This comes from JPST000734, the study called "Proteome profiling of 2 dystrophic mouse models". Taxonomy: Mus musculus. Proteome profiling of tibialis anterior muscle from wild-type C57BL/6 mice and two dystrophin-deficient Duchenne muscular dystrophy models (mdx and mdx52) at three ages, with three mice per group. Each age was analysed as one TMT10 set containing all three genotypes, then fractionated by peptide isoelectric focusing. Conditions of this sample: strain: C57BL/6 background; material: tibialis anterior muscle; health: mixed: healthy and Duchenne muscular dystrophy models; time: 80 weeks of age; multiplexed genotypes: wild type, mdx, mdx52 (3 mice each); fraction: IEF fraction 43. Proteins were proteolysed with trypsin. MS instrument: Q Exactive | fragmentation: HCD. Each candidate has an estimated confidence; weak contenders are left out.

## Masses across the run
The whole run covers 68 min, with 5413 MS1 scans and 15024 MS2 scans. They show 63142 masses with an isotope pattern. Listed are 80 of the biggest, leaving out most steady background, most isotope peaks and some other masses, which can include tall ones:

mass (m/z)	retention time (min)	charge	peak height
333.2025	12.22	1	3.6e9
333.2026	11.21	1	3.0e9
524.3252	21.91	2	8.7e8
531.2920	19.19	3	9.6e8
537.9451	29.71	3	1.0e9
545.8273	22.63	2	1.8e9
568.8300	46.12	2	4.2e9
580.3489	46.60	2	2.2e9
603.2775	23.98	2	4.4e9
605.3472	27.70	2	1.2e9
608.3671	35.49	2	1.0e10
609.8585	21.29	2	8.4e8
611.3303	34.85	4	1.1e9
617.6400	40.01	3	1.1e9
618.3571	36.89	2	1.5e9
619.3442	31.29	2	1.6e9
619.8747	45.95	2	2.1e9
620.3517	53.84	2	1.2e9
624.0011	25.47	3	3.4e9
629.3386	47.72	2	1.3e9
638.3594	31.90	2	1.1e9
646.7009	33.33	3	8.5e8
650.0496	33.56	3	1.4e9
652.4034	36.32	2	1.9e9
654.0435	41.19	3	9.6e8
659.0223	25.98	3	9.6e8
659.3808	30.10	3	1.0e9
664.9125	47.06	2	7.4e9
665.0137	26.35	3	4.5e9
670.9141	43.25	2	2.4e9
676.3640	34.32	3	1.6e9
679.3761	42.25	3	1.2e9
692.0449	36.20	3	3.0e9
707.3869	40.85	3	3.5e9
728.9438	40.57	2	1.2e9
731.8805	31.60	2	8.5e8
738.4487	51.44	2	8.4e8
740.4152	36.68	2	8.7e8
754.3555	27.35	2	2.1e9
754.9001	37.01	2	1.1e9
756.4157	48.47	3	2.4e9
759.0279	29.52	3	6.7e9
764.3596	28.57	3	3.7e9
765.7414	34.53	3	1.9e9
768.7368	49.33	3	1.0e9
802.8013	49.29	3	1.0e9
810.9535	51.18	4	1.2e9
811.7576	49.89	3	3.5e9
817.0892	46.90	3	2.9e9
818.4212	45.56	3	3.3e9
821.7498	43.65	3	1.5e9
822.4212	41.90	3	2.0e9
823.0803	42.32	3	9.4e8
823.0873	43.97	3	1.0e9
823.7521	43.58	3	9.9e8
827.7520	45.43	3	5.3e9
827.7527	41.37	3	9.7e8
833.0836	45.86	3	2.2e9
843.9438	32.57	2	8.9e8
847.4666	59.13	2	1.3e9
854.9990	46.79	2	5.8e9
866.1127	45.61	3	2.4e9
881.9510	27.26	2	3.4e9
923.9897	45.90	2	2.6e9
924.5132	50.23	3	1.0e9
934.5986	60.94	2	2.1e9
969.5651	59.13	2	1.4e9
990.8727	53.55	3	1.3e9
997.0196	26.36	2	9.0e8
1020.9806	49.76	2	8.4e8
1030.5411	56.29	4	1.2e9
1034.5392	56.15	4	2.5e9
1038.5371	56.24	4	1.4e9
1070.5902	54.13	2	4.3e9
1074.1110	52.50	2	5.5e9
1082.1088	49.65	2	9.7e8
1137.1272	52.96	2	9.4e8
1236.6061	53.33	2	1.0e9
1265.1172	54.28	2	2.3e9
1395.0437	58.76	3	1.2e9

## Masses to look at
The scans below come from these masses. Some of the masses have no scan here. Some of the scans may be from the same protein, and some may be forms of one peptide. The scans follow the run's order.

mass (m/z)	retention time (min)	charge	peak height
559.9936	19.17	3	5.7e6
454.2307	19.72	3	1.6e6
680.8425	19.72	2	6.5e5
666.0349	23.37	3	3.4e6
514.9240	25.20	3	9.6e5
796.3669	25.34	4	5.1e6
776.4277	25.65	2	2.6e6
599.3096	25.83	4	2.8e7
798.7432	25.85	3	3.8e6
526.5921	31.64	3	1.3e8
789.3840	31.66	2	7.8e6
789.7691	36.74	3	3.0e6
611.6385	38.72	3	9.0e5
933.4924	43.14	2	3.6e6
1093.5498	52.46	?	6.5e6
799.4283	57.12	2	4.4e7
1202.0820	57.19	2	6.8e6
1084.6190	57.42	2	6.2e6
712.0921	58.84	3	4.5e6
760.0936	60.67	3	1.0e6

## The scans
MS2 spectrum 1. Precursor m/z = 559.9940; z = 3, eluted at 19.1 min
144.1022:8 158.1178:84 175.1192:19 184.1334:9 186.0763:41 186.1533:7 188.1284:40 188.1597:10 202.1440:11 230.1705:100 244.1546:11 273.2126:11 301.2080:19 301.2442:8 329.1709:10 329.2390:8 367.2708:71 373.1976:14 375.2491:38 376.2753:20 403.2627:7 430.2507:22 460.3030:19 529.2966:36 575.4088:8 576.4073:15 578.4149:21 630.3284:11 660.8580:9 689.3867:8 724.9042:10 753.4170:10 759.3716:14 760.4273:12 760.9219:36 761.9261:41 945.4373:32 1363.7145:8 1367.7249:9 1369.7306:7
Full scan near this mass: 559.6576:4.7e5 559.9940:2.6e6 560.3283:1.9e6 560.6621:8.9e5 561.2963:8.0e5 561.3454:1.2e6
Assignment: unknown

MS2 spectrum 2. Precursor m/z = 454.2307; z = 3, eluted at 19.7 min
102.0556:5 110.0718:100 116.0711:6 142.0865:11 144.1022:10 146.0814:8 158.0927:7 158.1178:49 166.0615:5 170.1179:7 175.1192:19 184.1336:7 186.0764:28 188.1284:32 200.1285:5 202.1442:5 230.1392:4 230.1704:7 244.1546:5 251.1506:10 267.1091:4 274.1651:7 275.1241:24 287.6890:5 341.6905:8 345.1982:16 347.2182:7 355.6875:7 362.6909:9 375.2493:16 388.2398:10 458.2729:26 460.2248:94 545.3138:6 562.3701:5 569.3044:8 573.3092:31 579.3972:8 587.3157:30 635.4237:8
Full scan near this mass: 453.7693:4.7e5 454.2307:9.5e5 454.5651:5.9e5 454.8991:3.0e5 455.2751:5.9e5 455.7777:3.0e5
Assignment: (tmt)-DDLHESM(ox)LR
Estimated confidence: 0.99
From: Dystonin (Dst, Q91ZU6)
What each peak is: {"102.0556": "imm. E", "110.0718": "imm. H", "158.0927": "y1-NH3", "175.1192": "y1", "230.1704": "whole tag", "251.1506": "int LH", "267.1091": "int HE", "345.1982": "b1", "355.6875": "b4++", "458.2729": "y4-CH4SO", "460.2248": "b2", "545.3138": "a3", "573.3092": "b3", "587.3157": "y5-CH4SO"}

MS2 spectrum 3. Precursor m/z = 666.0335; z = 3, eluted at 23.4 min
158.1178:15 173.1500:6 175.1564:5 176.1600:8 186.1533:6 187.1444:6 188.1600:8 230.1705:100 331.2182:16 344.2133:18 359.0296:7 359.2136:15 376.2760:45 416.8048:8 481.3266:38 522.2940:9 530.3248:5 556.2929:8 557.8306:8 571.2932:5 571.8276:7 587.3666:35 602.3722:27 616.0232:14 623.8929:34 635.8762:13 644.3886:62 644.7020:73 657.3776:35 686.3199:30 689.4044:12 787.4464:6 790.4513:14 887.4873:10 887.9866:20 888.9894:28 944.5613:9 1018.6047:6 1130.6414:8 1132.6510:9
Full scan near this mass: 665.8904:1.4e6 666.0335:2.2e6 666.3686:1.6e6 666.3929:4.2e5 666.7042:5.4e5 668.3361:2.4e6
Assignment: (tmt)-EM(ox)EDK(tmt)VTSPEK(tmt)
Estimated confidence: 0.99
From: cAMP-regulated phosphoprotein 19 (Arpp19, P56212)
What each peak is: {"230.1705": "whole tag", "331.2182": "a1", "359.2136": "b1", "376.2760": "y1", "571.2932": "b3-CH4SO", "602.3722": "y3", "623.8929": "y7++", "644.7020": "precursor-CH4SO+++", "686.3199": "b4-CH4SO", "689.4044": "y4", "790.4513": "y5"}

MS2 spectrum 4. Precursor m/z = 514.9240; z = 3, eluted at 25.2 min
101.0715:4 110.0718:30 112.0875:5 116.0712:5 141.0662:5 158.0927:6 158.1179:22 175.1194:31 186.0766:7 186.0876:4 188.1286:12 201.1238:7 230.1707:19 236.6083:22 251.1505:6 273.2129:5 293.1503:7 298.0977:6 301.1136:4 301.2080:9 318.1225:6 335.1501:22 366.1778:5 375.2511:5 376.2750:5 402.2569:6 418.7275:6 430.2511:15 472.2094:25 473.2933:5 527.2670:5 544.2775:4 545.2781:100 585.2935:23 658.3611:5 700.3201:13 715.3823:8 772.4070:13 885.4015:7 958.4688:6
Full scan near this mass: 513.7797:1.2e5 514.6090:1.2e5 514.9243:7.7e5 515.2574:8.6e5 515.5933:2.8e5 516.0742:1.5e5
Assignment: (tmt)-AEDLGGADLHC(cam)R
Estimated confidence: 0.99
From: Methylcrotonoyl-CoA carboxylase beta chain, mitochondrial (Mccc2, Q3ULD5)
What each peak is: {"110.0718": "imm. H", "112.0875": "imm. R-NH3", "158.0927": "y1-NH3", "175.1194": "y1", "186.0876": "int GGA", "230.1707": "whole tag", "236.6083": "y3++", "251.1505": "int LH", "273.2129": "a1", "293.1503": "y4++", "298.0977": "int HC(cam)", "301.1136": "int GGAD", "301.2080": "b1", "318.1225": "y2-NH3", "335.1501": "y2", "366.1778": "int DLH", "402.2569": "a2", "430.2511": "b2", "472.2094": "y3", "527.2670": "b3-H2O", "545.2781": "b3", "585.2935": "y4", "658.3611": "b4", "700.3201": "y5", "715.3823": "b5", "772.4070": "b6", "885.4015": "y8", "958.4688": "b8"}

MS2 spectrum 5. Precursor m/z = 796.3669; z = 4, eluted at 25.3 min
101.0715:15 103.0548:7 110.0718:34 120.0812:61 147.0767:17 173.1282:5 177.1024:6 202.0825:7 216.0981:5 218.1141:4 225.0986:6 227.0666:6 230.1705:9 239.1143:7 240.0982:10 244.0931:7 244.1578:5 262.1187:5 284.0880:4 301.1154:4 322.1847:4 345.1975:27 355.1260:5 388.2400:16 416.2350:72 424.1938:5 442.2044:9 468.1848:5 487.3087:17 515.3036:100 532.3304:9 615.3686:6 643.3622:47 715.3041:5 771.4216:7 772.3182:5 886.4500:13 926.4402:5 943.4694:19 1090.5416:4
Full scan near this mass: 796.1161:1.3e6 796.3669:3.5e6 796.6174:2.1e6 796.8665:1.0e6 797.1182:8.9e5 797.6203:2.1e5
Assignment: (tmt)-DAVQQDGFNSLNTAHTTENHGTGN(deam)HSAQ picked at isotope +1
Estimated confidence: 0.90
From: Serine/threonine-protein phosphatase 2B catalytic subunit beta isoform (Ppp3cb, P48453)
What each peak is: {"101.0715": "imm. Q", "110.0718": "imm. H", "120.0812": "imm. F", "147.0767": "y1", "202.0825": "int NS", "216.0981": "int NT", "218.1141": "y2", "225.0986": "int HS", "230.1705": "whole tag", "239.1143": "int HT", "244.0931": "int QD", "262.1187": "int FN", "301.1154": "int QDG", "345.1975": "b1", "388.2400": "a2", "416.2350": "b2", "424.1938": "y4-H2O", "442.2044": "y4", "487.3087": "a3", "515.3036": "b3", "615.3686": "a4", "643.3622": "b4", "715.3041": "y7", "771.4216": "b5", "772.3182": "y8", "886.4500": "b6", "926.4402": "b7-NH3", "943.4694": "b7", "1090.5416": "b8"}

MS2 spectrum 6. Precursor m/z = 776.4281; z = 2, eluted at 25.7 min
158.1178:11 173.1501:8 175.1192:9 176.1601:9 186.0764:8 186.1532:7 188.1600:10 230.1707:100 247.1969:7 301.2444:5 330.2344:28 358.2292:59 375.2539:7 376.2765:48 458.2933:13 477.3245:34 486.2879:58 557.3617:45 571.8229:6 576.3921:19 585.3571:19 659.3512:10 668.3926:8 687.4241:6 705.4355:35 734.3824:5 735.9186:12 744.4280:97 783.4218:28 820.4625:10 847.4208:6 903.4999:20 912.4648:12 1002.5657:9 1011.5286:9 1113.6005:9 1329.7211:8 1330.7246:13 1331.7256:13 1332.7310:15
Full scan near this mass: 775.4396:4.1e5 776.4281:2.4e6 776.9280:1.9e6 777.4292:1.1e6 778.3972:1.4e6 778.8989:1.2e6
Assignment: (tmt)-QQVM(ox)DEVTK(tmt)
Estimated confidence: 0.99
From: Mitochondrial calcium uniporter regulator 1 (Mcur1, Q9CXD6)
What each peak is: {"230.1707": "whole tag", "330.2344": "a1", "358.2292": "b1", "376.2765": "y1", "458.2933": "a2", "477.3245": "y2", "486.2879": "b2", "557.3617": "a3", "576.3921": "y3", "585.3571": "b3", "668.3926": "b4-CH4SO", "687.4241": "y4-H2O", "705.4355": "y4", "744.4280": "precursor-CH4SO++", "783.4218": "b5-CH4SO", "820.4625": "y5", "847.4208": "b5", "903.4999": "y6-CH4SO", "912.4648": "b6-CH4SO", "1002.5657": "y7-CH4SO", "1011.5286": "b7-CH4SO"}

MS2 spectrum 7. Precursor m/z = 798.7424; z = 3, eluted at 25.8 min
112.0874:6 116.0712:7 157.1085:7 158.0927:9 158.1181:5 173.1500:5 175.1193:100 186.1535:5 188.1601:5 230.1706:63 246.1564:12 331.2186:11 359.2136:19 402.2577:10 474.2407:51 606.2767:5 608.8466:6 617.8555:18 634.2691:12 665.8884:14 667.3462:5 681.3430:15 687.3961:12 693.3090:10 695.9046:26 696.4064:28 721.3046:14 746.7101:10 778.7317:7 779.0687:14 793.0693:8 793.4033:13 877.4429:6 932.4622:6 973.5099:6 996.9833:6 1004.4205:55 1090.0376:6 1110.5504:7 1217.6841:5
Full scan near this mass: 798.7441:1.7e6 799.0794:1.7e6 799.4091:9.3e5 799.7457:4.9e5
Assignment: (tmt)-EDC(cam)SPADK(tmt)PYIEEARR
Estimated confidence: 0.99
From: Carboxymethylenebutenolidase homolog (Cmbl, Q8R1G2)
What each peak is: {"112.0874": "imm. R-NH3", "157.1085": "y1-H2O", "158.0927": "y1-NH3", "175.1193": "y1", "230.1706": "whole tag", "331.2186": "y2", "359.2136": "b1", "402.2577": "y3", "474.2407": "b2", "606.2767": "a3", "634.2691": "b3", "681.3430": "b8++", "687.3961": "y9-NH3++", "693.3090": "a4", "695.9046": "y9++", "696.4064": "y9++ isotope", "721.3046": "b4", "793.0693": "precursor-NH3+++", "793.4033": "precursor-NH3+++ isotope", "932.4622": "b12++", "996.9833": "b13++", "1004.4205": "b7", "1110.5504": "b15++"}

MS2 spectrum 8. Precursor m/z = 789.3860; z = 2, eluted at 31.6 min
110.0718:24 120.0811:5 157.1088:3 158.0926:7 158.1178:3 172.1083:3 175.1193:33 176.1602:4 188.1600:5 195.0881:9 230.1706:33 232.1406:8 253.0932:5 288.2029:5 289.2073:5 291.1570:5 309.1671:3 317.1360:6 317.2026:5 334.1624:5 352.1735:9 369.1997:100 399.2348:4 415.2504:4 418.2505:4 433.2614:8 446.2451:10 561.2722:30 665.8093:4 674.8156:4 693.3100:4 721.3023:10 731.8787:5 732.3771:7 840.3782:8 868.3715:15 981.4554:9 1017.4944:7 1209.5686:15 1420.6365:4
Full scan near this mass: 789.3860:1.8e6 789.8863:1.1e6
Assignment: (tmt)-SEDC(cam)FILDHGR
Estimated confidence: 0.99
From: Gelsolin (Gsn, P13020)
What each peak is: {"110.0718": "imm. H", "120.0811": "imm. F", "157.1088": "y1-H2O", "158.0926": "y1-NH3", "175.1193": "y1", "195.0881": "int HG", "230.1706": "whole tag", "232.1406": "y2", "253.0932": "int DH", "289.2073": "a1", "317.2026": "b1", "352.1735": "y3-NH3", "369.1997": "y3", "418.2505": "a2", "446.2451": "b2", "561.2722": "b3", "693.3100": "a4", "721.3023": "b4", "840.3782": "a5", "868.3715": "b5", "981.4554": "b6", "1017.4944": "y8", "1209.5686": "b8"}

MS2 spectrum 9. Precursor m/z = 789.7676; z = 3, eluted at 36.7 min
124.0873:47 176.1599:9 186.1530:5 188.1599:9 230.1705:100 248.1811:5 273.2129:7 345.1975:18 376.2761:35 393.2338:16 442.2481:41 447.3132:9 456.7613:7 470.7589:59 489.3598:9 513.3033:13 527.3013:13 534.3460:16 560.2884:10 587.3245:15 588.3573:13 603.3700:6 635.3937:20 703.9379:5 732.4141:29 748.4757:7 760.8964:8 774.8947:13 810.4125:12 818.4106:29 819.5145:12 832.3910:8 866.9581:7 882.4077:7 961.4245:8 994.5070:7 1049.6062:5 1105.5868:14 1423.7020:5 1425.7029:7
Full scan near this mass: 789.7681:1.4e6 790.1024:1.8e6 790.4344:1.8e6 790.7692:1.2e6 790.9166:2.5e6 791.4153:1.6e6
Assignment: (tmt)-DSQE(me)EEK(tmt)TEALTSAK(tmt)
Estimated confidence: 0.45
Runners-up: (tmt)-DSQEE(me)EK(tmt)TEALTSAK(tmt) 0.45
From: Gelsolin (Gsn, P13020)
What each peak is (first sequence): {"230.1705": "whole tag", "345.1975": "b1", "376.2761": "y1", "447.3132": "y2", "534.3460": "y3", "560.2884": "b3", "588.3573": "int EK(tmt)T", "635.3937": "y4", "703.9379": "y9++", "748.4757": "y5", "774.8947": "b9++", "810.4125": "b10++", "819.5145": "y6", "832.3910": "b5", "866.9581": "b11++", "961.4245": "b6", "1049.6062": "y8"}

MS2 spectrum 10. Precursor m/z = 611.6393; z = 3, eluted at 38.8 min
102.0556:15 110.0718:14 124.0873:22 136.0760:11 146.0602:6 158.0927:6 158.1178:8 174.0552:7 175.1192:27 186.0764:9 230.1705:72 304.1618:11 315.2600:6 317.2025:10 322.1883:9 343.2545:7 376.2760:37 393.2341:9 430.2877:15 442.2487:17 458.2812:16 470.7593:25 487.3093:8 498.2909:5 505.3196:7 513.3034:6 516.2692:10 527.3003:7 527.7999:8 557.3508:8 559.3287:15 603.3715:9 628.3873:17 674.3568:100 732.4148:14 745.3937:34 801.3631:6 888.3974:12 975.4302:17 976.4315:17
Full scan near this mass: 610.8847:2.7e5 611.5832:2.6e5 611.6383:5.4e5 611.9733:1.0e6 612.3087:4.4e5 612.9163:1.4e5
Assignment: (tmt)-SLEDALSSD(-h2o)TSGHFR
Estimated confidence: 0.70
Runners-up: (tmt)-SLEDALSSDTS(-h2o)GHFR 0.10; (tmt)-SLEDALSSDT(-h2o)SGHFR 0.05
From: Annexin A6 (Anxa6, P14824)
What each peak is (first sequence): {"102.0556": "imm. E", "110.0718": "imm. H", "158.0927": "y1-NH3", "175.1192": "y1", "230.1705": "whole tag", "317.2025": "b1", "322.1883": "y2", "430.2877": "b2", "516.2692": "y4", "559.3287": "b3", "674.3568": "b4", "745.3937": "b5", "801.3631": "y7", "888.3974": "y8", "975.4302": "y9", "976.4315": "y9 isotope"}

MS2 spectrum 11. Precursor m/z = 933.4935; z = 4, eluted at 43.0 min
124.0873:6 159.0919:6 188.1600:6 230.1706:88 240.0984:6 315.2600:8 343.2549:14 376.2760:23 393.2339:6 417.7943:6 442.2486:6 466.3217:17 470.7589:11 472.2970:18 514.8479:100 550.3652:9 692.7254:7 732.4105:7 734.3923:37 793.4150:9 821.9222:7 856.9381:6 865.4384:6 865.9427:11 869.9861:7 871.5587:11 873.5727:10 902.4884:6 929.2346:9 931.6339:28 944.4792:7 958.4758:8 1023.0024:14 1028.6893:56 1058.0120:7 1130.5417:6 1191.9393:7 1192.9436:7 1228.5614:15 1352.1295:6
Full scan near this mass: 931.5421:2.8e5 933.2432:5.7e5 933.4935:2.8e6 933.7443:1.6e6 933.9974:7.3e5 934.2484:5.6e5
Assignment: (tmt)-LEFDYSEDK(tmt)GSWESQQENAPPTK(tmt)K(tmt) picked at isotope +1
Estimated confidence: 0.90
From: Transforming, acidic coiled-coil containing protein 2 (Tacc2, E9Q8T1)
What each peak is: {"159.0919": "imm. W", "230.1706": "whole tag", "315.2600": "a1", "343.2549": "b1", "376.2760": "y1", "417.7943": "y3++", "466.3217": "y4++", "472.2970": "b2", "514.8479": "y5++", "550.3652": "y6++", "734.3923": "b4", "793.4150": "b9++", "821.9222": "b10++", "865.4384": "b11++", "865.9427": "b11++ isotope", "931.6339": "y4", "958.4758": "b12++", "1023.0024": "b13++", "1028.6893": "y5", "1058.0120": "b14-NH3++", "1130.5417": "b15++", "1228.5614": "b8"}

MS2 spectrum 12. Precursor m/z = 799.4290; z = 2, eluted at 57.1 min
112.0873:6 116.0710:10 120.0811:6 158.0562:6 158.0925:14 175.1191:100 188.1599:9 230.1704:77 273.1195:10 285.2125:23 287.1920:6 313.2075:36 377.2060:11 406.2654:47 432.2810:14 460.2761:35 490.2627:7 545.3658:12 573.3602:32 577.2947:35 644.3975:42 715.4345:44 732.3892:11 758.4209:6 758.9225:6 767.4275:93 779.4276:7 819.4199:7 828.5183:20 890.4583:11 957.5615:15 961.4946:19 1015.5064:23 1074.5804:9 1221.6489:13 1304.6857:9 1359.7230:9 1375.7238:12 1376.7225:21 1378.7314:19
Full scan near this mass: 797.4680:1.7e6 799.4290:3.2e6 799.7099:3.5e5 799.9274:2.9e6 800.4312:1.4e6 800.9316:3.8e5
Assignment: (tmt)-M(ox)FLAALESSLDR
Estimated confidence: 0.99
From: Tripartite motif-containing protein 72 (Trim72, Q1XH17)
What each peak is: {"112.0873": "imm. R-NH3", "120.0811": "imm. F", "158.0925": "y1-NH3", "175.1191": "y1", "230.1704": "whole tag", "273.1195": "y2-NH3", "377.2060": "b1", "460.2761": "b2-CH4SO", "490.2627": "y4", "573.3602": "b3-CH4SO", "577.2947": "y5", "644.3975": "b4-CH4SO", "715.4345": "b5-CH4SO", "767.4275": "precursor-CH4SO++", "779.4276": "b5", "819.4199": "y7", "828.5183": "b6-CH4SO", "890.4583": "y8", "957.5615": "b7-CH4SO", "961.4946": "y9", "1074.5804": "y10", "1221.6489": "y11"}

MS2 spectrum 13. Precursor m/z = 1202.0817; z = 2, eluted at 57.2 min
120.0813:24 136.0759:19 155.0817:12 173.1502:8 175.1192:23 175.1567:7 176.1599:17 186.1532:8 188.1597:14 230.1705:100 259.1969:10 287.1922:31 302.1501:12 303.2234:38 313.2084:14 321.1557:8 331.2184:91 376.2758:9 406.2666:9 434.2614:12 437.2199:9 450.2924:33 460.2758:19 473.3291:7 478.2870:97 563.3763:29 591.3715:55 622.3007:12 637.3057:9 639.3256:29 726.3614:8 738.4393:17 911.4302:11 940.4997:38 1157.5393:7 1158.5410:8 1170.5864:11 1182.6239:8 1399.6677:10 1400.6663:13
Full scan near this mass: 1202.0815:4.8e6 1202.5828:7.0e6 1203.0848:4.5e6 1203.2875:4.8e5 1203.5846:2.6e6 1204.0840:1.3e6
Assignment: (tmt)-TFIFSDLEYM(ox)GQSPGFYR
Estimated confidence: 0.99
From: Tryptophan--tRNA ligase, cytoplasmic (Wars1, P32921)
What each peak is: {"120.0813": "imm. F", "136.0759": "imm. Y", "155.0817": "int PG", "175.1192": "y1", "230.1705": "whole tag", "302.1501": "int PGF", "303.2234": "a1", "321.1557": "y2-NH3", "331.2184": "b1", "450.2924": "a2", "460.2758": "b2-H2O", "478.2870": "b2", "563.3763": "a3", "591.3715": "b3", "622.3007": "y5-NH3", "639.3256": "y5", "726.3614": "y6", "738.4393": "b4", "911.4302": "y8", "940.4997": "b6", "1157.5393": "y10-CH4SO", "1158.5410": "y10-CH4SO isotope", "1182.6239": "b8", "1399.6677": "y12-CH4SO", "1400.6663": "y12-CH4SO isotope"}

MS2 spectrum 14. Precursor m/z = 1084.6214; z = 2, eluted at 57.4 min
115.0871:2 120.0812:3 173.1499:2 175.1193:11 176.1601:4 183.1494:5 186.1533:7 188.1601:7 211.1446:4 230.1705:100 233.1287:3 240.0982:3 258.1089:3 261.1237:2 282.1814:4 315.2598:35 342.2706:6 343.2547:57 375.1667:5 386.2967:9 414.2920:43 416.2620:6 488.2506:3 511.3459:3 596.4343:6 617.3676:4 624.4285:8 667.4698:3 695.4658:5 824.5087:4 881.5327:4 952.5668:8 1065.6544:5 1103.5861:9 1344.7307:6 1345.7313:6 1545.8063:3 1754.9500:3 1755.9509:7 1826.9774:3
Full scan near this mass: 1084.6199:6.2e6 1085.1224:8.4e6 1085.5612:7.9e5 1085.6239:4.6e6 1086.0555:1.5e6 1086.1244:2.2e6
Assignment: (tmt)-IAPLAEGALPYNLAELQR
Estimated confidence: 0.99
From: Electrogenic aspartate/glutamate antiporter SLC25A12, mitochondrial (Slc25a12, Q8BH59)
What each peak is: {"175.1193": "y1", "183.1494": "int PL-CO", "211.1446": "int PL", "230.1705": "whole tag", "233.1287": "int PY-CO", "240.0982": "int AEG-H2O", "258.1089": "int AEG", "261.1237": "int PY", "282.1814": "int APL", "315.2598": "a1", "343.2547": "b1", "375.1667": "int PYN", "386.2967": "a2", "414.2920": "b2", "416.2620": "y3", "488.2506": "int LPYN", "511.3459": "b3", "596.4343": "a4", "624.4285": "b4", "667.4698": "a5", "695.4658": "b5", "824.5087": "b6", "881.5327": "b7", "952.5668": "b8", "1065.6544": "b9", "1103.5861": "y9", "1344.7307": "y12", "1345.7313": "y12 isotope", "1754.9500": "y16"}

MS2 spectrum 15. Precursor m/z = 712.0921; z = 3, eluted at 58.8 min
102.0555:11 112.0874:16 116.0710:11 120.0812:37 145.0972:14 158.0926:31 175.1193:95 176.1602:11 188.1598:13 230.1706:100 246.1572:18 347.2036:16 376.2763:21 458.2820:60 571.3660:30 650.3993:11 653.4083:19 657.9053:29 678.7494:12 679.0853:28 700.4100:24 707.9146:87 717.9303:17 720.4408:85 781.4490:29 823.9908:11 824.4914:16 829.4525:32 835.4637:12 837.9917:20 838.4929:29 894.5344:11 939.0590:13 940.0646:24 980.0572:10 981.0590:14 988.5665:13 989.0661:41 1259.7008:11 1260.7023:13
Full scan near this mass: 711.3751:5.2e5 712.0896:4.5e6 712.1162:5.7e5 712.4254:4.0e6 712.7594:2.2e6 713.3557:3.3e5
Assignment: (tmt)-K(succ)IEEIK(tmt)DFLLTAR
Estimated confidence: 0.90
From: Large ribosomal subunit protein eL38 (Rpl38, Q9JJI8)
What each peak is: {"102.0555": "imm. E", "112.0874": "imm. R-NH3", "120.0812": "imm. F", "158.0926": "y1-NH3", "175.1193": "y1", "230.1706": "whole tag", "246.1572": "y2", "347.2036": "y3", "458.2820": "b1", "571.3660": "b2", "650.3993": "b6++", "653.4083": "y9++", "700.4100": "b3", "707.9146": "b7++", "717.9303": "y10++", "720.4408": "y6", "781.4490": "b8++", "829.4525": "b4", "835.4637": "y7", "837.9917": "b9++", "838.4929": "b9++ isotope", "894.5344": "b10++"}

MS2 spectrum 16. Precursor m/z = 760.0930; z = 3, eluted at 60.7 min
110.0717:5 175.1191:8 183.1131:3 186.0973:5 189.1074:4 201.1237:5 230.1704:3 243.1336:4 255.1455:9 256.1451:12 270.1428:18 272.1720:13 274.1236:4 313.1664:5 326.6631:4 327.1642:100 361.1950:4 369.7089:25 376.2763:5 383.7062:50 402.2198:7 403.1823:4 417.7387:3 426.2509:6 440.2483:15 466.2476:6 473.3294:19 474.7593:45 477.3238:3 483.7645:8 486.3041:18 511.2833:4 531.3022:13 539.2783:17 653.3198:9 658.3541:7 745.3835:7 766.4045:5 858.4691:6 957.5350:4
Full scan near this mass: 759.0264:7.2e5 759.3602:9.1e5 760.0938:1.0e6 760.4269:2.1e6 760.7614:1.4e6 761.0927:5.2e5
Assignment: (tmt)-DGHNLISLLEVLSGDTLPR
Estimated confidence: 0.99
From: Dystonin (Dst, Q91ZU6)
What each peak is: {"110.0717": "imm. H", "175.1191": "y1", "183.1131": "int IS-H2O", "201.1237": "int IS", "230.1704": "whole tag", "243.1336": "int LE", "255.1455": "y2-NH3", "270.1428": "b3++", "272.1720": "y2", "327.1642": "b4++", "383.7062": "b5++", "402.2198": "b2", "440.2483": "b6++", "474.7593": "b7-H2O++", "483.7645": "b7++", "486.3041": "y4", "511.2833": "a3", "531.3022": "b8-H2O++", "539.2783": "b3", "653.3198": "b4", "658.3541": "y6", "745.3835": "y7", "766.4045": "b5", "858.4691": "y8", "957.5350": "y9"}

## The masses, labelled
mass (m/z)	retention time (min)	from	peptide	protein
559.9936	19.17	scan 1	unknown	-
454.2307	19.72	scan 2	(tmt)-DDLHESM(ox)LR	Dst
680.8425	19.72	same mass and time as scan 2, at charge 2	(tmt)-DDLHESM(ox)LR	Dst
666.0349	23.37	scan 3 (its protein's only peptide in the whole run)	(tmt)-EM(ox)EDK(tmt)VTSPEK(tmt)	Arpp19 (rests on one peptide)
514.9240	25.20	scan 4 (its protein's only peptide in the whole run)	(tmt)-AEDLGGADLHC(cam)R	Mccc2 (rests on one peptide)
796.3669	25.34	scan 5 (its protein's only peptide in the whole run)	(tmt)-DAVQQDGFNSLNTAHTTENHGTGN(deam)HSAQ picked at isotope +1	Ppp3cb (rests on one peptide)
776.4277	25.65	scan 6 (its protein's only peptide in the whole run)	(tmt)-QQVM(ox)DEVTK(tmt)	Mcur1 (rests on one peptide)
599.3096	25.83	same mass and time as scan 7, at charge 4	(tmt)-EDC(cam)SPADK(tmt)PYIEEARR	Cmbl
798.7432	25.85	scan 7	(tmt)-EDC(cam)SPADK(tmt)PYIEEARR	Cmbl
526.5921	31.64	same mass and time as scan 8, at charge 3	(tmt)-SEDC(cam)FILDHGR	Gsn
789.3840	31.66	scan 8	(tmt)-SEDC(cam)FILDHGR	Gsn
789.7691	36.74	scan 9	(tmt)-DSQE(me)EEK(tmt)TEALTSAK(tmt) (site uncertain)	Gsn
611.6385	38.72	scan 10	(tmt)-SLEDALSSD(-h2o)TSGHFR (site uncertain)	Anxa6
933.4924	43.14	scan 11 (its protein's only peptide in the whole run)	(tmt)-LEFDYSEDK(tmt)GSWESQQENAPPTK(tmt)K(tmt) picked at isotope +1	Tacc2 (rests on one peptide)
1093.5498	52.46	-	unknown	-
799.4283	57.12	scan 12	(tmt)-M(ox)FLAALESSLDR	Trim72
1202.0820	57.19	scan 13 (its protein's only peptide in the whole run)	(tmt)-TFIFSDLEYM(ox)GQSPGFYR	Wars1 (rests on one peptide)
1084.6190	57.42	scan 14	(tmt)-IAPLAEGALPYNLAELQR	Slc25a12
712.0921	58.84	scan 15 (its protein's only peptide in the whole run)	(tmt)-K(succ)IEEIK(tmt)DFLLTAR	Rpl38 (rests on one peptide)
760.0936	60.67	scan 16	(tmt)-DGHNLISLLEVLSGDTLPR	Dst

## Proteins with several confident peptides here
- Scans 2 and 16: 2 peptides of Dystonin (Dst, Q91ZU6). These scans cover residues 65-83 and 1096-1104 of its 7393 residues.
- Scans 8 and 9: 2 peptides of Gelsolin (Gsn, P13020). These scans cover residues 326-336 and 712-726 of its 780 residues.